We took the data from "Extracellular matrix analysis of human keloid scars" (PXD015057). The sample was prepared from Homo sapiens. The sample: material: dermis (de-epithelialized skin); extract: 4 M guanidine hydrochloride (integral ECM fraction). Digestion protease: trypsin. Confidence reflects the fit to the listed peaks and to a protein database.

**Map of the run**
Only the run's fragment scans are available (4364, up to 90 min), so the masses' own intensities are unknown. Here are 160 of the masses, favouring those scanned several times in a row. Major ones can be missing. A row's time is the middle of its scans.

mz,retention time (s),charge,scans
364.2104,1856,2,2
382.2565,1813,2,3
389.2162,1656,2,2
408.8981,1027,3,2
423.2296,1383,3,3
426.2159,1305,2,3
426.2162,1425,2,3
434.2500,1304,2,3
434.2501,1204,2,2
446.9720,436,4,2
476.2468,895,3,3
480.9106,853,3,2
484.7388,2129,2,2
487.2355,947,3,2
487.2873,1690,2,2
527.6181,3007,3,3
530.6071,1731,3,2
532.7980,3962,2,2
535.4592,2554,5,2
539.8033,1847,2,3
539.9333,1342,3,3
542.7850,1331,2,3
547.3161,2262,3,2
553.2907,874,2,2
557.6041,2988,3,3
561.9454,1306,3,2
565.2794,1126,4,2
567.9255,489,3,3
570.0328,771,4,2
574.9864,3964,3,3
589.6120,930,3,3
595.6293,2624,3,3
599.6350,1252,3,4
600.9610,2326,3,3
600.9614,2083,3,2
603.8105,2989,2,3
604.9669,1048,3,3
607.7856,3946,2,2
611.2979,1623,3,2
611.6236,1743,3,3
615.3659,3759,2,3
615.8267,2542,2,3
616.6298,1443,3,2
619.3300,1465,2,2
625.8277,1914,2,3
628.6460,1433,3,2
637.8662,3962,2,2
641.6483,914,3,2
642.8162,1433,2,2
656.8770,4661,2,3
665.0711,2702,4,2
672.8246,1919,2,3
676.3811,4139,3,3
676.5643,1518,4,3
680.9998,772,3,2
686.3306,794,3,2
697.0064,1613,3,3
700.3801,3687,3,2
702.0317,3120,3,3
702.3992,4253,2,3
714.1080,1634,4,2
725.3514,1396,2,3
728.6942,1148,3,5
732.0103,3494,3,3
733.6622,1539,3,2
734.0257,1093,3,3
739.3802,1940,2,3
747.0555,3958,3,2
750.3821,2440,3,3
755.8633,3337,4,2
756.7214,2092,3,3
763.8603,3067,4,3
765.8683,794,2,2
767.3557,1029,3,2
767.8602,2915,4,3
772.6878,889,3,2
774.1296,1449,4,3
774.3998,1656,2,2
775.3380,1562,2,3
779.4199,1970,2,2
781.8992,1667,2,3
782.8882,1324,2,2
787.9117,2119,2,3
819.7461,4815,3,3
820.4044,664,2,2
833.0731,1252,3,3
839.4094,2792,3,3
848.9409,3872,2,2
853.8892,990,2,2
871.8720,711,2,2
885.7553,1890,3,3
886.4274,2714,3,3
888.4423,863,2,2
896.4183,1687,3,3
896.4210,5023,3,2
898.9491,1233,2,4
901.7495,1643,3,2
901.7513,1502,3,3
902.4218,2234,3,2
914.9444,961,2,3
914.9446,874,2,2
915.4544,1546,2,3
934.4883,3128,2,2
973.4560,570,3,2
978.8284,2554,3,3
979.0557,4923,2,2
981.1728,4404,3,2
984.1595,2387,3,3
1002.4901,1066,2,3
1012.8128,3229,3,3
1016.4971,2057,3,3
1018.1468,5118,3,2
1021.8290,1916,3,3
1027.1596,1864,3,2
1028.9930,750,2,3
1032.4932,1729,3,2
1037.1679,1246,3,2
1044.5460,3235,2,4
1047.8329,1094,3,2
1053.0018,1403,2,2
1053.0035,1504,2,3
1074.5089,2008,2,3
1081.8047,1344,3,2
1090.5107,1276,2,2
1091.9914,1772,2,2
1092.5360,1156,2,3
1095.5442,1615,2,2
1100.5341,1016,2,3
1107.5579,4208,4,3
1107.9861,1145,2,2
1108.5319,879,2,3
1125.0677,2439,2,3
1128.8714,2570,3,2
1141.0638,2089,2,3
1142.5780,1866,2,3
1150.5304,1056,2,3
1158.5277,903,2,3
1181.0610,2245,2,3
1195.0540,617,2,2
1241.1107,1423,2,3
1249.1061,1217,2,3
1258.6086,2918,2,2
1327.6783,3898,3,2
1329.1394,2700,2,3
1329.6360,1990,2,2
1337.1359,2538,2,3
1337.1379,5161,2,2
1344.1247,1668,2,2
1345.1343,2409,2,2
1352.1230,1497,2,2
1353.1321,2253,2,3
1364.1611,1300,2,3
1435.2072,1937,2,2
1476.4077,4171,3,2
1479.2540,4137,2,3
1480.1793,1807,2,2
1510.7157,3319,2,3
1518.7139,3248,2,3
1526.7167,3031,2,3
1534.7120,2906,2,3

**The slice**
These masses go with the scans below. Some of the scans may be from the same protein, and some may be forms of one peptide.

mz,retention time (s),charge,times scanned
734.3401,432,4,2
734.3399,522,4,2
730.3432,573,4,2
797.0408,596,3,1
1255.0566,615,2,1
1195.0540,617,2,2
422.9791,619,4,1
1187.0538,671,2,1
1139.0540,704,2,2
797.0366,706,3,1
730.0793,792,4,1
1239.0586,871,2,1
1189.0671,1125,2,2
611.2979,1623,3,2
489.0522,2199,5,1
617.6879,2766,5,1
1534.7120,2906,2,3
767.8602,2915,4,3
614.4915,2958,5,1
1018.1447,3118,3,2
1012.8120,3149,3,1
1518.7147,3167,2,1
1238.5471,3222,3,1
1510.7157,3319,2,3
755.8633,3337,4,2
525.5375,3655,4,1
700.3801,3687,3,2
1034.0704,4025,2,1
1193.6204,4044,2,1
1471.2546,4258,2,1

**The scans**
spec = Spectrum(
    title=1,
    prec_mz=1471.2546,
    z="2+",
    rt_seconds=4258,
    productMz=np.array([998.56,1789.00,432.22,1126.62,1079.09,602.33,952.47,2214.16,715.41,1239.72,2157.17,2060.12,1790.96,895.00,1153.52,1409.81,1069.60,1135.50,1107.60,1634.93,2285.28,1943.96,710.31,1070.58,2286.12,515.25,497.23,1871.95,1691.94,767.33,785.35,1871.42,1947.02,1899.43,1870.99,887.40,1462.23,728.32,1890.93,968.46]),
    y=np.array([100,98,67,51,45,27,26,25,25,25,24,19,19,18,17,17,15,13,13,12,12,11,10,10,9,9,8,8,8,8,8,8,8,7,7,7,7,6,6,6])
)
Suggested sequence: GPSGEAGTAGPP(+15.99)GTPGPQGLLGAP(+15.99)GILGLP(+15.99)GSR
Match confidence: 40%
Other possibilities: none close
Protein: Collagen alpha-2(I) chain (COL1A2, P08123), if the peptide is right
Interpreted peaks:
y4 432.22
y6 602.33
b9-H2O 710.31
y7 715.41
b9 728.32
b10-H2O 767.33
b10 785.35
y19(2+) 895.00
y10 998.56
y11 1069.60
y23-NH3(2+) 1070.58
y23(2+) 1079.09
y24(2+) 1107.60
y12 1126.62
b14-H2O 1135.50
b14 1153.52
y13 1239.72
y15 1409.81
p-H2O(2+) 1462.23
y17 1634.93
y18 1691.94
y19 1789.00
b23 1943.96
y22 2060.12
y23 2157.17

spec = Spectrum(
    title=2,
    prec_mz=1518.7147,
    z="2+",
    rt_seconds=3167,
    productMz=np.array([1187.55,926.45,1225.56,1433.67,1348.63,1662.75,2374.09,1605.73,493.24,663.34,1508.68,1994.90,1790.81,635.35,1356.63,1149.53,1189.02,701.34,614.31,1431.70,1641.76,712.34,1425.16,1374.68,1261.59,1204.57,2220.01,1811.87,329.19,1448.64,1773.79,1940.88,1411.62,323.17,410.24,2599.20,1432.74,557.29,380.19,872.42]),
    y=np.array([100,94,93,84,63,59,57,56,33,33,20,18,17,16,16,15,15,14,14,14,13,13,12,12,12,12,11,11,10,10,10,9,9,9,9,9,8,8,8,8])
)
Suggested sequence: GLP(+15.99)GPPGAPGPQGFQGPPGEP(+15.99)GEPGASGPMGPR
Match confidence: 70%
Other possibilities: none close
Protein: Collagen alpha-1(I) chain (COL1A1, P02452), if the peptide is right
Interpreted peaks:
b4-H2O 323.17
y3 329.19
int PGPQ 380.19
int P(+15.99)GPPGA 493.24
y5 557.29
y6 614.31
a8 635.35
b8 663.34
y7 701.34
y10 926.45
y25(2+) 1187.55
y13 1225.56
y29(2+) 1348.63
b15 1374.68
y15 1411.62
y31-NH3(2+) 1425.16
b16 1431.70
y31(2+) 1433.67
y16 1508.68
y17 1605.73
y18 1662.75
y19-NH3 1773.79
y19 1790.81
b20 1811.87
y21 1994.90
y23 2220.01
y25 2374.09
y28 2599.20

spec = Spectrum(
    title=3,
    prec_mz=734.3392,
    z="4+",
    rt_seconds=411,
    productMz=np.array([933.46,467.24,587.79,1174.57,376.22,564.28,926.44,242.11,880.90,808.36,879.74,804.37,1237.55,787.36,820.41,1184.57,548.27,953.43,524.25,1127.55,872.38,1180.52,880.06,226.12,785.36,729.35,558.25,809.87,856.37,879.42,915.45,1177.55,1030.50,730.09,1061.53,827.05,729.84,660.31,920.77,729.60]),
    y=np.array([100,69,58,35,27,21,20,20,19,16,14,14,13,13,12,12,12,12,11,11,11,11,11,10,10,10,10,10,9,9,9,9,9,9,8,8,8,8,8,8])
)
Suggested sequence: GPSGPQGP(+15.99)GGPP(+15.99)GP(+15.99)KGNSGEP(+15.99)GAP(+15.99)GSKGDTGAK
Match confidence: 20%
Other possibilities: GPSGPQGP(+15.99)GGP(+15.99)P(+15.99)GPKGNSGEP(+15.99)GAP(+15.99)GSKGDTGAK - 20%
The site of the modification is ambiguous.
Protein: Collagen alpha-1(I) chain (COL1A1, P02452), if the peptide is right
Interpreted peaks (best match):
int PQ 226.12
b3 242.11
y4 376.22
y10(2+) 467.24
b6 524.25
y6 548.27
int P(+15.99)GSKGD 558.25
y13(2+) 587.79
p-H2O(4+) 729.84
p-NH3(4+) 730.09
y26(3+) 785.36
y27(3+) 804.37
b10 808.36
y18(2+) 809.87
y9 820.41
b20-NH3(2+) 872.38
y29(3+) 879.42
b20(2+) 880.90
y10-H2O 915.45
y10 933.46
y12 1061.53
y13 1174.57
y26(2+) 1177.55

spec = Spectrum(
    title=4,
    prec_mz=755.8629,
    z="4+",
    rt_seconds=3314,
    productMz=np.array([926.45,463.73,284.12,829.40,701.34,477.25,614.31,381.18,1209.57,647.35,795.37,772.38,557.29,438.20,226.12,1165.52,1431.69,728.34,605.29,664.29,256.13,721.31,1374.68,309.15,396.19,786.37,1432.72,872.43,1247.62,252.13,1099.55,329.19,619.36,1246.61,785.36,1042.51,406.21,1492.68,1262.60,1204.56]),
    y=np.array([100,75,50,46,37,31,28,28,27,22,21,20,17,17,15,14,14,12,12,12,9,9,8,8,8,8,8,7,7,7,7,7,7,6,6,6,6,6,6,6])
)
Suggested sequence: GLPGPPGAP(+15.99)GPQGFQGPPGEPGEPGASGPMGPR
Match confidence: 35%
Other possibilities: none close
Protein: Collagen alpha-1(I) chain (COL1A1, P02452), if the peptide is right
Interpreted peaks:
int PQ 226.12
int PGP 252.13
int PGE 284.12
int GPPG 309.15
y3 329.19
int PPGE 381.18
int P(+15.99)GPQ 396.19
int PGPPG 406.21
int PGEPG 438.20
y10(2+) 463.73
int PGPPGA 477.25
y5 557.29
y13(2+) 605.29
y6 614.31
a8 619.36
b8 647.35
y7 701.34
y8 772.38
y17-H2O(2+) 786.37
y17(2+) 795.37
y9 829.40
y10 926.45
b13 1099.55
y13 1209.57
b14 1246.61
b14 isotope 1247.62
b15 1374.68
b16 1431.69
y16 1492.68

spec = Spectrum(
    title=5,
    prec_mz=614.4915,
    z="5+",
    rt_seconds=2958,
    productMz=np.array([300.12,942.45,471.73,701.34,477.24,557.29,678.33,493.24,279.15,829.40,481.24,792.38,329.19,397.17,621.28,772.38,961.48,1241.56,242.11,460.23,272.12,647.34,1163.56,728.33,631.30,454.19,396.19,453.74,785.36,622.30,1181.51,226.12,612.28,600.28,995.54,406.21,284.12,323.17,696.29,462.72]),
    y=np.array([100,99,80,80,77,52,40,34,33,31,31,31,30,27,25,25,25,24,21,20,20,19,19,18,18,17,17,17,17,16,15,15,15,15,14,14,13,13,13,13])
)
Suggested sequence: GLPGPPGAP(+15.99)GPQGFQGPP(+15.99)GEP(+15.99)GEP(+15.99)GASGPMGPR
Match confidence: 15%
Other possibilities: GLP(+15.99)GPPGAPGPQGFQGPP(+15.99)GEP(+15.99)GEP(+15.99)GASGPMGPR - 5%; GLP(+15.99)GPPGAP(+15.99)GPQGFQGPPGEP(+15.99)GEP(+15.99)GASGPMGPR - 5%
The site of the modification is ambiguous.
Protein: Collagen alpha-1(I) chain (COL1A1, P02452), if the peptide is right
Interpreted peaks (best match):
int PQ 226.12
int GAP(+15.99) 242.11
y5(2+) 279.15
int P(+15.99)GE 300.12
int PPGA 323.17
y3 329.19
int P(+15.99)GPQ 396.19
int PP(+15.99)GE 397.17
y4 460.23
y10-H2O(2+) 462.72
y10(2+) 471.73
int PGPPGA 477.24
int PPGAP(+15.99)G 493.24
y5 557.29
y13-H2O(2+) 612.28
y13(2+) 621.28
y7 701.34
y8 772.38
y9 829.40
y10 942.45
y13 1241.56

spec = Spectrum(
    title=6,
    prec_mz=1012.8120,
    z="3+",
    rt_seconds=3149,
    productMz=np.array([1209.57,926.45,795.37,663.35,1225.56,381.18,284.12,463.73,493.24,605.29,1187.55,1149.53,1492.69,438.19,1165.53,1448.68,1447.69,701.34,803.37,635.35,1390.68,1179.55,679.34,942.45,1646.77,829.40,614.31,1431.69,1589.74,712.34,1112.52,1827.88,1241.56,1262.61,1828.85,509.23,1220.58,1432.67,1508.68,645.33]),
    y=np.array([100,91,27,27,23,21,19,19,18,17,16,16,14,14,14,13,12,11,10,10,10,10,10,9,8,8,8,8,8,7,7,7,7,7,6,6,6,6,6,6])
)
Suggested sequence: GLP(+15.99)GPPGAP(+15.99)GPQGFQGPPGEPGEPGASGPMGPR
Match confidence: 15%
Other possibilities: GLPGPP(+15.99)GAP(+15.99)GPQGFQGPPGEPGEPGASGPMGPR - 15%
The site of the modification is ambiguous.
Protein: Collagen alpha-1(I) chain (COL1A1, P02452), if the peptide is right
Interpreted peaks (best match):
int PGE 284.12
int PPGE 381.18
y10(2+) 463.73
int P(+15.99)GPPGA 493.24
y13(2+) 605.29
y6 614.31
a8 635.35
b8-H2O 645.33
b8 663.35
y7 701.34
y17(2+) 795.37
y9 829.40
y10 926.45
y12 1112.52
y25(2+) 1187.55
y13 1209.57
b14 1262.61
b15 1390.68
b16 1447.69
y16 1492.69
y17 1589.74
y18 1646.77
b20 1827.88

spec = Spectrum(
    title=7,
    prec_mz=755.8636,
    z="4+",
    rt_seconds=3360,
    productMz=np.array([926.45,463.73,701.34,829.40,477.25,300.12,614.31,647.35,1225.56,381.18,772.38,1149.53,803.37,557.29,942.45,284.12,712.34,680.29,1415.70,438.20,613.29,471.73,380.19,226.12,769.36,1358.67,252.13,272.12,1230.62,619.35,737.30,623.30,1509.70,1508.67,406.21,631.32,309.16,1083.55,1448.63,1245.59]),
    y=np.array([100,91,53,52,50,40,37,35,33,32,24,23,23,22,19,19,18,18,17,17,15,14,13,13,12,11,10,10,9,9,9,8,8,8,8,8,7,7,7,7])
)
Suggested sequence: GLPGPPGAPGPQGFQGPPGEP(+15.99)GEPGASGPMGPR
Match confidence: 85%
Other possibilities: GLPGPPGAPGPQGFQGPPGEPGEP(+15.99)GASGPMGPR - 5%
The site of the modification is ambiguous.
Protein: Collagen alpha-1(I) chain (COL1A1, P02452)
Interpreted peaks (best match):
int PQ 226.12
int PGP 252.13
int PGE 284.12
int GEP(+15.99) 300.12
int GPPG 309.16
int PGPQ 380.19
int PPGE 381.18
int PGPPG 406.21
y10(2+) 463.73
int PGPPGA 477.25
y5 557.29
y13(2+) 613.29
y6 614.31
a8 619.35
b8 647.35
y7 701.34
y8 772.38
y17(2+) 803.37
y9 829.40
y10 926.45
b13 1083.55
y13 1225.56
b14 1230.62
b16 1415.70
y16 1508.67

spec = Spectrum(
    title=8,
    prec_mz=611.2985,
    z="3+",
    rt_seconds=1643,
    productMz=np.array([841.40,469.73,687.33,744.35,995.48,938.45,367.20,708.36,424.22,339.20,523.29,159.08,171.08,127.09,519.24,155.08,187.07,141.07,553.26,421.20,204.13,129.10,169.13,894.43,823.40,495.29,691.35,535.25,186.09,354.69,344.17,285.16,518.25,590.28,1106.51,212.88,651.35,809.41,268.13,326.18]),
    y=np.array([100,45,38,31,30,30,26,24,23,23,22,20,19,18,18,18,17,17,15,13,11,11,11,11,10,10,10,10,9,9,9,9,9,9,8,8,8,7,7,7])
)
Suggested sequence: GEP(+15.99)GPVGVQGPPGPAGEEGK
Match confidence: 70%
Other possibilities: GEPGP(+15.99)VGVQGPPGPAGEEGK - 5%
The site of the modification is ambiguous.
Protein: Collagen alpha-1(I) chain (COL1A1, P02452), if the peptide is right
Interpreted peaks (best match):
int GP-CO 127.09
y1-H2O 129.10
int GP 155.08
a2 159.08
int P(+15.99)G 171.08
int QG 186.09
b2 187.07
y2 204.13
int P(+15.99)GP 268.13
int GVQ 285.16
y7(2+) 344.17
int P(+15.99)GPV 367.20
y9(2+) 421.20
int P(+15.99)GPVG 424.22
y10(2+) 469.73
y5 519.24
int P(+15.99)GPVGV 523.29
b6-H2O 535.25
b6 553.26
y6 590.28
y7 687.33
b8-H2O 691.35
y8 744.35
y18(2+) 823.40
y9 841.40
b10 894.43
y10 938.45
y11 995.48
y12-NH3 1106.51

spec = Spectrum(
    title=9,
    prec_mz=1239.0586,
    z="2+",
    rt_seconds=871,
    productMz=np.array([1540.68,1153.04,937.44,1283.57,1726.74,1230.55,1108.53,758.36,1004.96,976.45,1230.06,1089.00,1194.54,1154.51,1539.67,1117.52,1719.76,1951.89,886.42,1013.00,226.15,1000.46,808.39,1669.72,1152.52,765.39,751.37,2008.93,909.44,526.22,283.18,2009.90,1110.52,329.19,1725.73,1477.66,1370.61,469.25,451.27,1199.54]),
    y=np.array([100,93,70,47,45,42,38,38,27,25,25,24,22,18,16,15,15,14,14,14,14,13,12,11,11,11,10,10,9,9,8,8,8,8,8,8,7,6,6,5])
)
Suggested sequence: GDAGPAGPKGEP(+15.99)GSPGENGAP(+15.99)GQMGPR
Match confidence: 70%
Other possibilities: none close
Protein: Collagen alpha-1(I) chain (COL1A1, P02452), if the peptide is right
Interpreted peaks:
int PK 226.15
int GPK 283.18
y3 329.19
int PAGPK 451.27
b7 526.22
b9 751.37
y7 758.36
b10 808.39
y9 886.42
a11 909.44
b11 937.44
y20(2+) 976.45
y10 1000.46
y21(2+) 1004.96
y23(2+) 1089.00
y24(2+) 1117.52
y25(2+) 1153.04
b14 1194.54
p-H2O(2+) 1230.06
p-NH3(2+) 1230.55
y13 1283.57
y14 1370.61
b17 1477.66
y16 1540.68
y17 1669.72
b20 1719.76
y18 1726.74
y20 1951.89
y21 2008.93

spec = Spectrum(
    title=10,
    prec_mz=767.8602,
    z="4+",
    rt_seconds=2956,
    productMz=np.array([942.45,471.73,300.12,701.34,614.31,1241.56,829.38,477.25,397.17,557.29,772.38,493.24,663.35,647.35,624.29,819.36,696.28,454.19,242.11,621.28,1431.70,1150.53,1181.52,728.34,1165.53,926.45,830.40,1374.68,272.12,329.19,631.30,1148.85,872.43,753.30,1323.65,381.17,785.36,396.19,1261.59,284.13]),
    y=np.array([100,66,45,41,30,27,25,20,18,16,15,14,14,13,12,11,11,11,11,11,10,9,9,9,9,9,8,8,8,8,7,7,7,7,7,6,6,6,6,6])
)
Suggested sequence: GLP(+15.99)GPPGAPGPQGFQGPP(+15.99)GEP(+15.99)GEP(+15.99)GASGPMGPR
Match confidence: 30%
Other possibilities: none close
Protein: Collagen alpha-1(I) chain (COL1A1, P02452), if the peptide is right
Interpreted peaks:
int P(+15.99)GA 242.11
int P(+15.99)GE 300.12
y3 329.19
int QGPP(+15.99) 396.19
int PP(+15.99)GE 397.17
y10(2+) 471.73
int PPGAPG 477.25
int P(+15.99)GPPGA 493.24
y5 557.29
y6 614.31
y13(2+) 621.28
b8 663.35
y7 701.34
y8 772.38
y17(2+) 819.36
y10 942.45
y13 1241.56
b15 1374.68
b16 1431.70

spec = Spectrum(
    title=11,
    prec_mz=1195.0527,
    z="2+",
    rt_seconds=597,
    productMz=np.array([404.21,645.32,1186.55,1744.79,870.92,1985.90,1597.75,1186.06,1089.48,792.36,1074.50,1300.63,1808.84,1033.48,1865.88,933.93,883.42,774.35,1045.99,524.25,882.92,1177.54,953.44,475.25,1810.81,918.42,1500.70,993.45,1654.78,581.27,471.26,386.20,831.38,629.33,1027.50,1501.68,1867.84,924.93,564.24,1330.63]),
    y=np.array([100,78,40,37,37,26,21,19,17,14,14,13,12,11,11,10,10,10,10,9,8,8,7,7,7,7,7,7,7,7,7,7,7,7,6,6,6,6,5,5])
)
Suggested sequence: GPSGPQGPGGPP(+15.99)GP(+15.99)KGNSGEP(+15.99)GAP(+15.99)GSK
Match confidence: 70%
Other possibilities: none close
Protein: Collagen alpha-1(I) chain (COL1A1, P02452), if the peptide is right
Interpreted peaks:
y4-H2O 386.20
y4 404.21
y5 475.25
b6 524.25
b7-NH3 564.24
b7 581.27
y7 645.32
y8 774.35
b10 792.36
y9 831.38
y10 918.42
y21-NH3(2+) 924.93
b23(2+) 993.45
y23(2+) 1045.99
y24(2+) 1074.50
y12 1089.48
p-H2O(2+) 1186.06
p-NH3(2+) 1186.55
b15 1300.63
y14 1330.63
y16 1500.70
y17 1597.75
y18 1654.78
b20 1744.79
y20 1808.84
y21 1865.88
b23 1985.90

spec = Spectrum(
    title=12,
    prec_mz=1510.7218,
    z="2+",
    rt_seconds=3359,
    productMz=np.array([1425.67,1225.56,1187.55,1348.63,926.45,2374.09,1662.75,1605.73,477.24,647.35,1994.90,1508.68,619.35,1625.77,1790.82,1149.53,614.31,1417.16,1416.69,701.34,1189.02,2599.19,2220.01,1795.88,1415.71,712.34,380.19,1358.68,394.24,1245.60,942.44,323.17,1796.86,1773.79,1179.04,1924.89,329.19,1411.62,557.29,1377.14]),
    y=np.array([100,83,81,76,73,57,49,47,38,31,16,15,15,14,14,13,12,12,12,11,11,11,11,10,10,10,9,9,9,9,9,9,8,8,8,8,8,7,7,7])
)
The same neutral mass as scan 7, at another charge and at about the same time. Shared peaks include that scan's b8, b16, y5, y6, y7, y10, y13 and y16.
Suggested sequence: GLPGPPGAPGPQGFQGPPGEP(+15.99)GEPGASGPMGPR
Match confidence: 98%
Other possibilities: none close
Protein: Collagen alpha-1(I) chain (COL1A1, P02452)
Interpreted peaks:
int PPGA 323.17
y3 329.19
int PGPQ 380.19
int PGPPGA 477.24
y5 557.29
y6 614.31
a8 619.35
b8 647.35
y7 701.34
y10 926.45
y25-NH3(2+) 1179.04
y25(2+) 1187.55
y13 1225.56
y29(2+) 1348.63
b15 1358.68
y30(2+) 1377.14
y15 1411.62
b16 1415.71
y31-NH3(2+) 1417.16
y31(2+) 1425.67
y16 1508.68
y17 1605.73
y18 1662.75
y19-NH3 1773.79
y19 1790.82
b20 1795.88
y21 1994.90
y23 2220.01
y25 2374.09
y28 2599.19

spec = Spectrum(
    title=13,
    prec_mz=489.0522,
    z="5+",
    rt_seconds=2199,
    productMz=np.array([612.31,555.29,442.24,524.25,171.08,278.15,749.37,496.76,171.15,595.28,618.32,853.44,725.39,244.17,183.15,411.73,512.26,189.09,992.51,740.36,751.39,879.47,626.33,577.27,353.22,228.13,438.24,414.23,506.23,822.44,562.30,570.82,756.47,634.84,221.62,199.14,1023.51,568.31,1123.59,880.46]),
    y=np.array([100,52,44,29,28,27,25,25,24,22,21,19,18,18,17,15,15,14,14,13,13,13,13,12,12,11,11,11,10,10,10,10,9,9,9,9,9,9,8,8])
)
Suggested sequence: GARGPTGKPGPKGTSGGDGPPGPPGER
Match confidence: 60%
Other possibilities: none close
Protein: Collagen alpha-1(XI) chain (COL11A1, P12107), if the peptide is right
Interpreted peaks:
y5(2+) 278.15
b9(2+) 411.73
y5 555.29
y6-NH3 595.28
y6 612.31
b8 725.39
b9 822.44
b10 879.47
b23(2+) 992.51

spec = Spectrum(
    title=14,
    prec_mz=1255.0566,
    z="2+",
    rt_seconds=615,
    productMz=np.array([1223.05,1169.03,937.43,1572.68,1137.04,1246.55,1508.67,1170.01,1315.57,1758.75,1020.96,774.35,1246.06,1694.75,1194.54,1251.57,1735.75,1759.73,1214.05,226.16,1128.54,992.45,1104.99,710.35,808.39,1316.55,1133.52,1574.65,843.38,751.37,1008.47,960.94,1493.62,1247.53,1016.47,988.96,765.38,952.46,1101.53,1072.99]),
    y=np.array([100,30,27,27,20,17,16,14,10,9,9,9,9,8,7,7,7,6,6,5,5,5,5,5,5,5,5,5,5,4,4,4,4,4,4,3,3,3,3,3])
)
Suggested sequence: GDAGPAGPKGEP(+15.99)GSP(+15.99)GENGAP(+15.99)GQM(+15.99)GPR
Match confidence: 20%
Other possibilities: GDAGPAGPKGEP(+15.99)GSP(+15.99)GENGAP(+15.99)GQMGP(+15.99)R - 20%
The site of the modification is ambiguous.
Protein: Collagen alpha-1(I) chain (COL1A1, P02452), if the peptide is right
Interpreted peaks (best match):
int PK 226.16
y7-CH4SO 710.35
b9 751.37
y7 774.35
b10 808.39
b11 937.43
y10-CH4SO 952.46
y21-CH4SO(2+) 988.96
y20(2+) 992.45
y10 1016.47
y21(2+) 1020.96
y23(2+) 1104.99
y24(2+) 1133.52
y25-CH4SO(2+) 1137.04
y25(2+) 1169.03
b14 1194.54
p-H2O(2+) 1246.06
p-NH3(2+) 1246.55
y13-CH4SO 1251.57
y13 1315.57
b17 1493.62
y16-CH4SO 1508.67
y16 1572.68
y18-CH4SO 1694.75
b20 1735.75
y18 1758.75

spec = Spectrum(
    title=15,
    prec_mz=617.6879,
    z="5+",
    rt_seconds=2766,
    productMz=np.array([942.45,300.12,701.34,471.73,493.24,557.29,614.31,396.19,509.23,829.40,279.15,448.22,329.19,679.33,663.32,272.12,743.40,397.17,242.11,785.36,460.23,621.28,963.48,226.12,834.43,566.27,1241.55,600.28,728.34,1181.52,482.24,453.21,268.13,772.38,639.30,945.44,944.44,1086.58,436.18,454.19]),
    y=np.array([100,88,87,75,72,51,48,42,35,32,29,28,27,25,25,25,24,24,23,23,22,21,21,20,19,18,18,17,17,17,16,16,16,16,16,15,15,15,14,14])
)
Suggested sequence: GLP(+15.99)GPP(+15.99)GAPGPQGFQGPP(+15.99)GEP(+15.99)GEP(+15.99)GASGPMGPR
Match confidence: 25%
Other possibilities: none close
Protein: Collagen alpha-1(I) chain (COL1A1, P02452), if the peptide is right
Interpreted peaks:
int PQ 226.12
int P(+15.99)GA 242.11
int P(+15.99)GP 268.13
y5(2+) 279.15
int P(+15.99)GE 300.12
y3 329.19
int QGPP(+15.99) 396.19
int PP(+15.99)GE 397.17
y4 460.23
y10(2+) 471.73
int PP(+15.99)GAPG 493.24
int P(+15.99)GPP(+15.99)GA 509.23
y5 557.29
y6 614.31
y13(2+) 621.28
y7 701.34
y8 772.38
y9 829.40
y10 942.45
y13 1241.55

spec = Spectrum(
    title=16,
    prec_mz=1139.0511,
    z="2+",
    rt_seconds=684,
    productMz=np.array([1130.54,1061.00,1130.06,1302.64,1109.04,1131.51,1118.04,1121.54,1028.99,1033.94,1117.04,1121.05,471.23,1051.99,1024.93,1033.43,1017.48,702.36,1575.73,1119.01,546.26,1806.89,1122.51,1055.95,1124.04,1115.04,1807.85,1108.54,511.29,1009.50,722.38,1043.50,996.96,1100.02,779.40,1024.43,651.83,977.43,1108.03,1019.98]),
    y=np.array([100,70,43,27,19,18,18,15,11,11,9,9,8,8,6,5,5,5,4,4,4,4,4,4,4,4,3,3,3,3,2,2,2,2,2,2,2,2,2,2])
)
Suggested sequence: GARGEP(+15.99)GPTGLP(+15.99)GPP(+15.99)GERGGP(+15.99)GSR
Match confidence: 30%
Other possibilities: none close
Protein: Collagen alpha-1(I) chain (COL1A1, P02452), if the peptide is right
Interpreted peaks:
b5 471.23
y6 546.26
y7 702.36
y21(2+) 996.96
b11 1009.50
b23-NH3(2+) 1043.50
b23(2+) 1051.99
p-H2O(2+) 1130.06
p-NH3(2+) 1130.54
b17 1575.73
y19 1806.89

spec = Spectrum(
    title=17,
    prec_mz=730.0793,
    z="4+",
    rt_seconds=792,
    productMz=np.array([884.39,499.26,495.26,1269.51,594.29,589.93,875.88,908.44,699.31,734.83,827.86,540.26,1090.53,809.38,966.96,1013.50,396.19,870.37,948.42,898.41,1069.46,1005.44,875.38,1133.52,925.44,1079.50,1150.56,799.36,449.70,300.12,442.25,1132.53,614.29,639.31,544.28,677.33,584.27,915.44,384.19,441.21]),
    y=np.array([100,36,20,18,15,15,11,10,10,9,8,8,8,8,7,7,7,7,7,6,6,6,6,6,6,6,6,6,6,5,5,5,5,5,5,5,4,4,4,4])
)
Suggested sequence: GPP(+15.99)GAVGSP(+15.99)GVNGAP(+15.99)GEAGRDGNP(+15.99)GNDGPP(+15.99)GR
Match confidence: 65%
Other possibilities: none close
Protein: Collagen alpha-2(I) chain (COL1A2, P08123), if the peptide is right
Interpreted peaks:
int P(+15.99)GE 300.12
int P(+15.99)GVN 384.19
b5 396.19
int P(+15.99)GVNG 441.21
y4 442.25
y9(2+) 449.70
b6 495.26
y5 499.26
y18(3+) 589.93
y6 614.29
b8 639.31
y14(2+) 699.31
y15(2+) 734.83
y16(2+) 799.36
b10 809.38
y17(2+) 827.86
y18-H2O(2+) 875.38
y18-NH3(2+) 875.88
y18(2+) 884.39
y9 898.41
b11 908.44
y20(2+) 948.42
y21(2+) 1005.44
y11 1069.46
b13 1079.50
b14-H2O 1132.53
b14-NH3 1133.52
b14 1150.56

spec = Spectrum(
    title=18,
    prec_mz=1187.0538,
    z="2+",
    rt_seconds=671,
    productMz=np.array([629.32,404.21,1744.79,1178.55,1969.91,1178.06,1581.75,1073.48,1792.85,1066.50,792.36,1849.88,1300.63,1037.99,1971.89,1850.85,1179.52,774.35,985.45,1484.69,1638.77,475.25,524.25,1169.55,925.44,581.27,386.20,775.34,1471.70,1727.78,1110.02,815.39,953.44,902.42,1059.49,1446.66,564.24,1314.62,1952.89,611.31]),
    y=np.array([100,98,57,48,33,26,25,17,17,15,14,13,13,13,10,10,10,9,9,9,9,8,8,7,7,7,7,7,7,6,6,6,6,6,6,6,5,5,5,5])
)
Suggested sequence: GPSGPQGPGGPP(+15.99)GP(+15.99)KGNSGEPGAP(+15.99)GSK
Match confidence: 70%
Other possibilities: none close
Protein: Collagen alpha-1(I) chain (COL1A1, P02452), if the peptide is right
Interpreted peaks:
y4-H2O 386.20
y4 404.21
y5 475.25
b6 524.25
b7-NH3 564.24
b7 581.27
y7-H2O 611.31
y7 629.32
b10-H2O 774.35
b10-NH3 775.34
b10 792.36
y9 815.39
y10 902.42
y21(2+) 925.44
b23(2+) 985.45
y23(2+) 1037.99
b13 1059.49
y24(2+) 1066.50
y12 1073.48
y25(2+) 1110.02
p-NH3(2+) 1178.55
b15 1300.63
y14 1314.62
b17 1471.70
y16 1484.69
y17 1581.75
y18 1638.77
b20 1744.79
y20 1792.85
y21 1849.88
b23 1969.91

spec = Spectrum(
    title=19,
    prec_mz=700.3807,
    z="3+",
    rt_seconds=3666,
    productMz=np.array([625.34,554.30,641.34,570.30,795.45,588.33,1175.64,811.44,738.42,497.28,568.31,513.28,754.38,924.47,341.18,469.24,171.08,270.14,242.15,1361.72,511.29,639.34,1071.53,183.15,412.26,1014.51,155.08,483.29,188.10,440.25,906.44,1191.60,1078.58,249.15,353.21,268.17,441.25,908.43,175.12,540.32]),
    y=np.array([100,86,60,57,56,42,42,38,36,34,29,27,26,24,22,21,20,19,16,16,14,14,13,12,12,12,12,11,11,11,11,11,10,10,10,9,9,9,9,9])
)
Suggested sequence: GLP(+15.99)GVAGAVGEP(+15.99)GPLGIAGPPGAR
Match confidence: 60%
Other possibilities: none close
Protein: Collagen alpha-2(I) chain (COL1A2, P08123), if the peptide is right
Interpreted peaks:
int GP 155.08
int P(+15.99)G 171.08
y1 175.12
int GIA 242.15
y5(2+) 249.15
int GPL 268.17
int P(+15.99)GV 270.14
b4 341.18
a5 412.26
b5 440.25
a6 483.29
y5 497.28
b6 511.29
y6 554.30
b7 568.31
y13(2+) 588.33
y7 625.34
b8 639.34
b9 738.42
b10 795.45
b11 924.47
y13 1175.64
b14 1191.60
b16 1361.72

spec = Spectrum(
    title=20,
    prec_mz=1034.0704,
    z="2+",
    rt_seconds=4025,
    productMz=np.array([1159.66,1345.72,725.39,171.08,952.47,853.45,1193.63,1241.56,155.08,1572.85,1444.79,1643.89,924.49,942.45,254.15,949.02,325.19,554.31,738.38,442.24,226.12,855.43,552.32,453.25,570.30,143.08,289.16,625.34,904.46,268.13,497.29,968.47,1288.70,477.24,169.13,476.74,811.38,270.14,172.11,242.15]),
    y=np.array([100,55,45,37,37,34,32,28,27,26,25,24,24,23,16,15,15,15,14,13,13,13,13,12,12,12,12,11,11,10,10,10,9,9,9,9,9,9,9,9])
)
Suggested sequence: GLPGVAGAVGEPGPLGIAGPPGAR
Match confidence: 99%
Other possibilities: none close
Protein: Collagen alpha-2(I) chain (COL1A2, P08123)
Interpreted peaks:
int AGP 226.12
int GIA 242.15
int PGV 254.15
b4 325.19
int PGVAGA 453.25
y5 497.29
b7 552.32
y6 554.31
y7 625.34
y22(2+) 949.02
y13 1159.66
y14 1288.70
y15 1345.72
y16 1444.79
y18 1572.85
y19 1643.89

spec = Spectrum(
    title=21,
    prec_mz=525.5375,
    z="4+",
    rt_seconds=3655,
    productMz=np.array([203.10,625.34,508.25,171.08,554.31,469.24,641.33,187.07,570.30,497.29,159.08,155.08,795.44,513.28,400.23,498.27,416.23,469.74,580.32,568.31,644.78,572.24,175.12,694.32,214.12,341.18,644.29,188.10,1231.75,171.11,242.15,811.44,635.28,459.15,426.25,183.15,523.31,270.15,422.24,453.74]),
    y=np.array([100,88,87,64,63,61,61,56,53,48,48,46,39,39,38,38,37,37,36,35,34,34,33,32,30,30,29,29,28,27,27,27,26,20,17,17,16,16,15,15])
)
Suggested sequence: GLP(+15.99)GVAGAVGEPGPLGIAGPP(+15.99)GAR
Match confidence: 20%
Other possibilities: GLP(+15.99)GVAGAVGEP(+15.99)GPLGIAGPPGAR - 20%
The site of the modification is ambiguous.
Protein: Collagen alpha-2(I) chain (COL1A2, P08123), if the peptide is right
Interpreted peaks (best match):
b2 171.11
y1 175.12
int GIA 242.15
int P(+15.99)GV 270.15
b4 341.18
y4 416.23
b5-H2O 422.24
int P(+15.99)GVAGA 469.24
y5 513.28
b7 568.31
y6 570.30
y7 641.33
b10 795.44
y9 811.44

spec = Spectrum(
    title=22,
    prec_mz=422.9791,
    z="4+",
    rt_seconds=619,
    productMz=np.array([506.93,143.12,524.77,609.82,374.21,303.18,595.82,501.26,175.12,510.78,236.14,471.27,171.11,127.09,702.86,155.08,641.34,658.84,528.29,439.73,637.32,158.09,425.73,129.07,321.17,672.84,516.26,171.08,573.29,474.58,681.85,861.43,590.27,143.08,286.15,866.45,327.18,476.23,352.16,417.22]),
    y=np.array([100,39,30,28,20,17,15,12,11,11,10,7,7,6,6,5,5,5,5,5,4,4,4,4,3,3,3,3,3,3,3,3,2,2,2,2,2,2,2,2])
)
Suggested sequence: GLPGERGRPGAP(+15.99)GPAGAR
Match confidence: 90%
Other possibilities: none close
Protein: Collagen alpha-1(I) chain (COL1A1, P02452)
Interpreted peaks:
int PG-CO 127.09
int GA 129.07
int P(+15.99)G-CO 143.08
a2 143.12
int PG 155.08
y1-NH3 158.09
int P(+15.99)G 171.08
b2 171.11
y1 175.12
y5(2+) 236.14
y3-NH3 286.15
y3 303.18
y7(2+) 321.17
y4 374.21
y5 471.27
y15(3+) 474.58
y16(3+) 506.93
y6 528.29
b13(2+) 609.82
y7 641.34
y15-NH3(2+) 702.86
y10 866.45

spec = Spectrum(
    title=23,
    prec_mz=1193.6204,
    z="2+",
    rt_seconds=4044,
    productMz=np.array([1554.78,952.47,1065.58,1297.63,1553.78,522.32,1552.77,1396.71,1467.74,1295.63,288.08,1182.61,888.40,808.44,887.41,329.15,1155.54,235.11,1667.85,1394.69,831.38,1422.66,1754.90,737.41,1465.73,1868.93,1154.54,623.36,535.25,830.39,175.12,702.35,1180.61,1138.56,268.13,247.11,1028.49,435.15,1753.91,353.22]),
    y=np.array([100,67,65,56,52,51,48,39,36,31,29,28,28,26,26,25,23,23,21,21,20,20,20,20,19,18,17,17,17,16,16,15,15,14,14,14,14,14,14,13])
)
Suggested sequence: LGLSFNSISAVDN(+0.98)GSLANTPHLR selected as M+2
Match confidence: 90%
Other possibilities: none close
Protein: Decorin (DCN, P07585)
Interpreted peaks:
y1 175.12
int DN(+0.98)G 288.08
b4-H2O 353.22
y4 522.32
y5 623.36
b7-NH3 702.35
y6 737.41
y7 808.44
y10 1065.58
y11 1180.61
y12 1295.63
y13 1394.69
y14 1465.73
y15 1552.77
y15 isotope 1553.78
y15 2nd isotope 1554.78

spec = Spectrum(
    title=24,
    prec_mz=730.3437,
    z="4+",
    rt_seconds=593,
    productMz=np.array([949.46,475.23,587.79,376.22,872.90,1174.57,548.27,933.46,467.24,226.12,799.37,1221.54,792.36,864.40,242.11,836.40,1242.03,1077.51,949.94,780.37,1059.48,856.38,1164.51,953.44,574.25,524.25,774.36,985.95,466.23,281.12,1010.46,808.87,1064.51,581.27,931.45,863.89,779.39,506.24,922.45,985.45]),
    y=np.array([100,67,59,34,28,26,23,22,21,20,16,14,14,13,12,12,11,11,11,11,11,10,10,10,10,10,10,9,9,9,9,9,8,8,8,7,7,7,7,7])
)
Suggested sequence: no confident match

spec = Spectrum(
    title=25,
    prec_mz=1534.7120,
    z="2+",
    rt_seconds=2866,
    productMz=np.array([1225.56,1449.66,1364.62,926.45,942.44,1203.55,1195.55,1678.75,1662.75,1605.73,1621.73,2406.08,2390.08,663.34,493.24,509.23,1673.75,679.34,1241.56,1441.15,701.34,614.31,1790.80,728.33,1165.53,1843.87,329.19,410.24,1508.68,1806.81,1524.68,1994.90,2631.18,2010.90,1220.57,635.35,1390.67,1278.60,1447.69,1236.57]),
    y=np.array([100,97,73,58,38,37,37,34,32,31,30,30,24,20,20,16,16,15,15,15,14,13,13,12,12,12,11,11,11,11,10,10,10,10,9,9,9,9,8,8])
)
Suggested sequence: GLP(+15.99)GPP(+15.99)GAPGPQGFQGPP(+15.99)GEP(+15.99)GEPGASGPMGPR
Match confidence: 10%
Other possibilities: GLP(+15.99)GPPGAP(+15.99)GPQGFQGPP(+15.99)GEPGEP(+15.99)GASGPMGPR - 10%; GLP(+15.99)GPPGAP(+15.99)GPQGFQGPP(+15.99)GEP(+15.99)GEPGASGPMGPR - 10%
The site of the modification is ambiguous.
Protein: Collagen alpha-1(I) chain (COL1A1, P02452), if the peptide is right
Interpreted peaks (best match):
y3 329.19
int PP(+15.99)GAPG 493.24
int P(+15.99)GPP(+15.99)GA 509.23
y6 614.31
b8 679.34
y7 701.34
y10 926.45
y25(2+) 1195.55
y13 1225.56
y29(2+) 1364.62
b15 1390.67
y31-NH3(2+) 1441.15
b16 1447.69
y31(2+) 1449.66
y16 1524.68
y17 1621.73
y18 1678.75
y19 1806.81
b20 1843.87
y21 2010.90
y25 2390.08
y28 2631.18

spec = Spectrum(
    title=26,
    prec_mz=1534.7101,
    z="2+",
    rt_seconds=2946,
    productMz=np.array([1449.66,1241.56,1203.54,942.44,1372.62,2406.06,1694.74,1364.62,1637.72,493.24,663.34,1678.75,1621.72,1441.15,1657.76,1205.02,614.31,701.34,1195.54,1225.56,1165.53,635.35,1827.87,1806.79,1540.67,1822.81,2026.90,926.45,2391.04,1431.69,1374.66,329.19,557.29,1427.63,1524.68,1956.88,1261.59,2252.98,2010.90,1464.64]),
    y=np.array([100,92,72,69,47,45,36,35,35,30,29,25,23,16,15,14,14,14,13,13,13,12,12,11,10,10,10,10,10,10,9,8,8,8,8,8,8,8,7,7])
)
Suggested sequence: GLPGPP(+15.99)GAPGPQGFQGPP(+15.99)GEP(+15.99)GEP(+15.99)GASGPMGPR
Match confidence: 20%
Other possibilities: GLP(+15.99)GPPGAPGPQGFQGPP(+15.99)GEP(+15.99)GEP(+15.99)GASGPMGPR - 20%
The site of the modification is ambiguous.
Protein: Collagen alpha-1(I) chain (COL1A1, P02452), if the peptide is right
Interpreted peaks (best match):
y3 329.19
int PGPP(+15.99)GA 493.24
y5 557.29
y6 614.31
a8 635.35
b8 663.34
y7 701.34
y10 942.44
y25(2+) 1203.54
y13 1241.56
y29(2+) 1372.62
y15 1427.63
y31-NH3(2+) 1441.15
y31(2+) 1449.66
y16 1540.67
y17 1637.72
y18 1694.74
y19 1822.81
b20 1827.87
y21 2026.90
y25 2406.06

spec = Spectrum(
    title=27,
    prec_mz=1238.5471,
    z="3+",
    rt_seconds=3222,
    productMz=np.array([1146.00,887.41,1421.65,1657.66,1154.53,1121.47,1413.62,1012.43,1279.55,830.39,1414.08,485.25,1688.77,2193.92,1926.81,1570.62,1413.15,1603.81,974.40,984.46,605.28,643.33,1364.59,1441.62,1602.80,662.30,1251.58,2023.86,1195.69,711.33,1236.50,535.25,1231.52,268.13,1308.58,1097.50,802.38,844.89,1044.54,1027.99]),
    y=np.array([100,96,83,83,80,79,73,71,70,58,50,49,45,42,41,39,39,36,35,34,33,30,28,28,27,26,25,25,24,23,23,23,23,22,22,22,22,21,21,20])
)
Suggested sequence: GPQGHQGPAGPP(+15.99)GPP(+15.99)GPP(+15.99)GPPGVSGGGYDFGYDGDFYR
Match confidence: 35%
Other possibilities: none close
Protein: Collagen alpha-2(I) chain (COL1A2, P08123), if the peptide is right
Interpreted peaks:
int GPP(+15.99) 268.13
y3 485.25
int PP(+15.99)GPP(+15.99)G 535.25
b6 605.28
b7 662.30
b16(2+) 711.33
b9 830.39
b19(2+) 844.89
b10 887.41
y8-H2O 974.40
b11 984.46
y9-H2O 1121.47
b13 1154.53
y10-H2O 1236.50
b14 1251.58
b16 1421.65
y14-H2O 1570.62
y15-H2O 1657.66
b19 1688.77

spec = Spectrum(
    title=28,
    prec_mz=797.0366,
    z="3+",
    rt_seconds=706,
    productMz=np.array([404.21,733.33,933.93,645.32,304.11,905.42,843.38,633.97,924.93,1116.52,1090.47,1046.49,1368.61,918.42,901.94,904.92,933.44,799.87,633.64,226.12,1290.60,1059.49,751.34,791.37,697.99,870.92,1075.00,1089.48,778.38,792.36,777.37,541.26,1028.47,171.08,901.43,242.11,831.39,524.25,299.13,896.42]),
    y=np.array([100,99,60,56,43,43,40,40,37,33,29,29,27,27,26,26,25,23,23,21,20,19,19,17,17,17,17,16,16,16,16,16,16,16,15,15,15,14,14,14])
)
Suggested sequence: GPSGPQGP(+15.99)GGPP(+15.99)GPKGNSGEP(+15.99)GAP(+15.99)GSK
Match confidence: 55%
Other possibilities: GPSGPQGP(+15.99)GGPPGP(+15.99)KGNSGEP(+15.99)GAP(+15.99)GSK - 5%
The site of the modification is ambiguous.
Protein: Collagen alpha-1(I) chain (COL1A1, P02452), if the peptide is right
Interpreted peaks (best match):
int GP(+15.99) 171.08
int PQ 226.12
b3 242.11
b4 299.13
y4 404.21
b6 524.25
y7 645.32
b9-H2O 733.33
b9 751.34
b19-NH3(2+) 799.87
y9 831.39
y20-NH3(2+) 896.42
y20(2+) 904.92
b11 905.42
y10 918.42
y21(2+) 933.44
y12 1089.48

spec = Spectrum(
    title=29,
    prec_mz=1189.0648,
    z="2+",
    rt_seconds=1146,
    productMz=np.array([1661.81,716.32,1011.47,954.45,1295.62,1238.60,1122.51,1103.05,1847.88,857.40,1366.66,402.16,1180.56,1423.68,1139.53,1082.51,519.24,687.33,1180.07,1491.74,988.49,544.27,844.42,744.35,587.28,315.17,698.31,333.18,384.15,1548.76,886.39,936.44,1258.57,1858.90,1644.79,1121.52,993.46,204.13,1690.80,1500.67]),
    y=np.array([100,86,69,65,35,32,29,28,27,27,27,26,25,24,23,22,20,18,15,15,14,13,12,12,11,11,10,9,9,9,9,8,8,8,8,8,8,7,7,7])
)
Suggested sequence: GDTGAKGEP(+15.99)GPVGVQGPP(+15.99)GPAGEEGK
Match confidence: 90%
Other possibilities: none close
Protein: Collagen alpha-1(I) chain (COL1A1, P02452)
Interpreted peaks:
y2 204.13
y3-H2O 315.17
y3 333.18
b5-H2O 384.15
b5 402.16
y5 519.24
b7 587.28
y7 687.33
b8-H2O 698.31
b8 716.32
y8 744.35
y9 857.40
b10 886.39
y10-H2O 936.44
y10 954.45
y21(2+) 988.49
y11-H2O 993.46
y11 1011.47
b12 1082.51
y24(2+) 1103.05
b13-H2O 1121.52
b13-NH3 1122.51
b13 1139.53
p-H2O(2+) 1180.07
p-NH3(2+) 1180.56
b14 1238.60
y14 1295.62
b15 1366.66
b16 1423.68
y16 1491.74
y17 1548.76
y18-NH3 1644.79
y18 1661.81
b19 1690.80
y20 1847.88
b21 1858.90

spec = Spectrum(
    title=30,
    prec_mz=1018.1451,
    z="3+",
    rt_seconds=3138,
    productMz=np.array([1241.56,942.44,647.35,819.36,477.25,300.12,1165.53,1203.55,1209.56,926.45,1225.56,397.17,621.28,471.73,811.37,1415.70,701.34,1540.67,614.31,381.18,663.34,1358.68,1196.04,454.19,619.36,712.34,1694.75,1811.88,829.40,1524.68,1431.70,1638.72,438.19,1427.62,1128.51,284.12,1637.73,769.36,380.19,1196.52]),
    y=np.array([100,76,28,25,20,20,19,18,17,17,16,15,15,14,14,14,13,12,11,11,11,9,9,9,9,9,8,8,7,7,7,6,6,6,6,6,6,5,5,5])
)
Suggested sequence: GLPGPPGAPGPQGFQGPP(+15.99)GEP(+15.99)GEP(+15.99)GASGPMGPR
Match confidence: 35%
Other possibilities: none close
Protein: Collagen alpha-1(I) chain (COL1A1, P02452), if the peptide is right
Interpreted peaks:
int P(+15.99)GE 300.12
int PGPQ 380.19
int PP(+15.99)GE 397.17
y10(2+) 471.73
int PGPPGA 477.25
y6 614.31
a8 619.36
y13(2+) 621.28
b8 647.35
y7 701.34
y17(2+) 819.36
y9 829.40
y10 942.44
y12 1128.51
y25(2+) 1203.55
y13 1241.56
b15 1358.68
b16 1415.70
y15 1427.62
y16 1540.67
y17 1637.73
y18 1694.75
b20 1811.88

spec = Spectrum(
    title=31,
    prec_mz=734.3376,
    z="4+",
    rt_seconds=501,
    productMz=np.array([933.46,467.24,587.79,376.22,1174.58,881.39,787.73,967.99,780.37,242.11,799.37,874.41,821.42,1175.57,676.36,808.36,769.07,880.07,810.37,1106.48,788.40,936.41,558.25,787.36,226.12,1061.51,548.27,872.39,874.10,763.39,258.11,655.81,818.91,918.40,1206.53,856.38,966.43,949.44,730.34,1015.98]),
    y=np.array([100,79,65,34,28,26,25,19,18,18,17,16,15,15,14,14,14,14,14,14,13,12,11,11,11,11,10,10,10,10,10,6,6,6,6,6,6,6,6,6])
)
Suggested sequence: GPSGPQGP(+15.99)GGP(+15.99)P(+15.99)GPKGNSGEP(+15.99)GAP(+15.99)GSKGDTGAK
Match confidence: 15%
Other possibilities: GPSGPQGP(+15.99)GGPP(+15.99)GP(+15.99)KGNSGEP(+15.99)GAP(+15.99)GSKGDTGAK - 15%
The site of the modification is ambiguous.
Protein: Collagen alpha-1(I) chain (COL1A1, P02452), if the peptide is right
Interpreted peaks (best match):
int PQ 226.12
b3 242.11
int P(+15.99)GS 258.11
y4 376.22
y10(2+) 467.24
y6 548.27
int P(+15.99)GSKGD 558.25
y13(2+) 587.79
y7 676.36
y8 763.39
b10 808.36
b20-NH3(2+) 872.39
y10 933.46
y12 1061.51
y13 1174.58

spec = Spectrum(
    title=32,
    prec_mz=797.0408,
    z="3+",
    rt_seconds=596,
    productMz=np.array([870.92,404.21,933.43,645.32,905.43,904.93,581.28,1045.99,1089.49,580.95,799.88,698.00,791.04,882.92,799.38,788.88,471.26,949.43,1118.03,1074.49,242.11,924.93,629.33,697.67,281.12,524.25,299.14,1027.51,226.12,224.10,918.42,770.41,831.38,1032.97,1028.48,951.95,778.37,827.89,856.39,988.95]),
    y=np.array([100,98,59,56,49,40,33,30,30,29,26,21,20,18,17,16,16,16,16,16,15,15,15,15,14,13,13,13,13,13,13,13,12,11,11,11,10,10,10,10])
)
Suggested sequence: GPSGPQGPGGP(+15.99)P(+15.99)GPKGNSGEP(+15.99)GAP(+15.99)GSK
Match confidence: 35%
Other possibilities: GPSGPQGPGGPP(+15.99)GP(+15.99)KGNSGEP(+15.99)GAP(+15.99)GSK - 35%
The site of the modification is ambiguous.
Protein: Collagen alpha-1(I) chain (COL1A1, P02452), if the peptide is right
Interpreted peaks (best match):
b3-H2O 224.10
int PQ 226.12
b3 242.11
b4-H2O 281.12
b4 299.14
y4 404.21
b6 524.25
y7 645.32
p-H2O(3+) 791.04
y17(2+) 799.38
y17(2+) isotope 799.88
y18(2+) 827.89
y9 831.38
y19(2+) 856.39
y20(2+) 904.93
y20(2+) isotope 905.43
y10 918.42
y21-NH3(2+) 924.93
y21(2+) 933.43
b22-NH3(2+) 949.43
y22-NH3(2+) 988.95
y23(2+) 1045.99
y24(2+) 1074.49
y12 1089.49
y25(2+) 1118.03

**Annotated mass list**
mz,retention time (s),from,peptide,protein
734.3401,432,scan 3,GPSGPQGP(+15.99)GGPP(+15.99)GP(+15.99)KGNSGEP(+15.99)GAP(+15.99)GSKGDTGAK (only a guess),"COL1A1, if the peptide is right"
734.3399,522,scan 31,GPSGPQGP(+15.99)GGP(+15.99)P(+15.99)GPKGNSGEP(+15.99)GAP(+15.99)GSKGDTGAK (only a guess),"COL1A1, if the peptide is right"
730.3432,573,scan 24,not assigned,-
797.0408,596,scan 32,GPSGPQGPGGP(+15.99)P(+15.99)GPKGNSGEP(+15.99)GAP(+15.99)GSK (only a guess),"COL1A1, if the peptide is right"
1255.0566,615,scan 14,GDAGPAGPKGEP(+15.99)GSP(+15.99)GENGAP(+15.99)GQM(+15.99)GPR (only a guess),"COL1A1, if the peptide is right"
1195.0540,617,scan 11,GPSGPQGPGGPP(+15.99)GP(+15.99)KGNSGEP(+15.99)GAP(+15.99)GSK (uncertain),"COL1A1, if the peptide is right"
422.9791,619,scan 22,GLPGERGRPGAP(+15.99)GPAGAR,COL1A1
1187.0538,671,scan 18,GPSGPQGPGGPP(+15.99)GP(+15.99)KGNSGEPGAP(+15.99)GSK (uncertain),"COL1A1, if the peptide is right"
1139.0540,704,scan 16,GARGEP(+15.99)GPTGLP(+15.99)GPP(+15.99)GERGGP(+15.99)GSR (only a guess),"COL1A1, if the peptide is right"
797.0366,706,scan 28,GPSGPQGP(+15.99)GGPP(+15.99)GPKGNSGEP(+15.99)GAP(+15.99)GSK (uncertain),"COL1A1, if the peptide is right"
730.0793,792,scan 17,GPP(+15.99)GAVGSP(+15.99)GVNGAP(+15.99)GEAGRDGNP(+15.99)GNDGPP(+15.99)GR (uncertain),"COL1A2, if the peptide is right"
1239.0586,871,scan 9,GDAGPAGPKGEP(+15.99)GSPGENGAP(+15.99)GQMGPR (uncertain),"COL1A1, if the peptide is right"
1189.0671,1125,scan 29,GDTGAKGEP(+15.99)GPVGVQGPP(+15.99)GPAGEEGK,COL1A1
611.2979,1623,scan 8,GEP(+15.99)GPVGVQGPPGPAGEEGK (uncertain),"COL1A1, if the peptide is right"
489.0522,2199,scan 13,GARGPTGKPGPKGTSGGDGPPGPPGER (uncertain),"COL11A1, if the peptide is right"
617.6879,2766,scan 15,GLP(+15.99)GPP(+15.99)GAPGPQGFQGPP(+15.99)GEP(+15.99)GEP(+15.99)GASGPMGPR (only a guess),"COL1A1, if the peptide is right"
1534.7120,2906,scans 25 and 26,GLPGPP(+15.99)GAPGPQGFQGPP(+15.99)GEP(+15.99)GEP(+15.99)GASGPMGPR (only a guess),"COL1A1, if the peptide is right"
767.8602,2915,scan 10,GLP(+15.99)GPPGAPGPQGFQGPP(+15.99)GEP(+15.99)GEP(+15.99)GASGPMGPR (only a guess),"COL1A1, if the peptide is right"
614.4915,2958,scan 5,GLPGPPGAP(+15.99)GPQGFQGPP(+15.99)GEP(+15.99)GEP(+15.99)GASGPMGPR (only a guess),"COL1A1, if the peptide is right"
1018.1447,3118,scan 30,GLPGPPGAPGPQGFQGPP(+15.99)GEP(+15.99)GEP(+15.99)GASGPMGPR (only a guess),"COL1A1, if the peptide is right"
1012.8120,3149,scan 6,GLP(+15.99)GPPGAP(+15.99)GPQGFQGPPGEPGEPGASGPMGPR (only a guess),"COL1A1, if the peptide is right"
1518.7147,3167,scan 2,GLP(+15.99)GPPGAPGPQGFQGPPGEP(+15.99)GEPGASGPMGPR (uncertain),"COL1A1, if the peptide is right"
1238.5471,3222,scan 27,GPQGHQGPAGPP(+15.99)GPP(+15.99)GPP(+15.99)GPPGVSGGGYDFGYDGDFYR (only a guess),"COL1A2, if the peptide is right"
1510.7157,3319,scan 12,GLPGPPGAPGPQGFQGPPGEP(+15.99)GEPGASGPMGPR,COL1A1
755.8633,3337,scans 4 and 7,GLPGPPGAPGPQGFQGPPGEP(+15.99)GEPGASGPMGPR (site uncertain),COL1A1
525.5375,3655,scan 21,GLP(+15.99)GVAGAVGEPGPLGIAGPP(+15.99)GAR (only a guess),"COL1A2, if the peptide is right"
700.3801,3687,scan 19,GLP(+15.99)GVAGAVGEP(+15.99)GPLGIAGPPGAR (uncertain),"COL1A2, if the peptide is right"
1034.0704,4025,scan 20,GLPGVAGAVGEPGPLGIAGPPGAR,COL1A2
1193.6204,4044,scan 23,LGLSFNSISAVDN(+0.98)GSLANTPHLR selected as M+2,DCN
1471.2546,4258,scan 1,GPSGEAGTAGPP(+15.99)GTPGPQGLLGAP(+15.99)GILGLP(+15.99)GSR (only a guess),"COL1A2, if the peptide is right"

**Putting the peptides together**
- Scans 7, 12, 22 and 29: 3 peptides of Collagen alpha-1(I) chain (COL1A1, P02452). These scans cover residues 188-220, 305-322 and 443-468 of its 1464 residues. Scans 2, 3, 4, 5, 6, 8, 9, 10, 11, 14, 15, 16, 18, 25, 26, 28, 30, 31 and 32 may belong here too.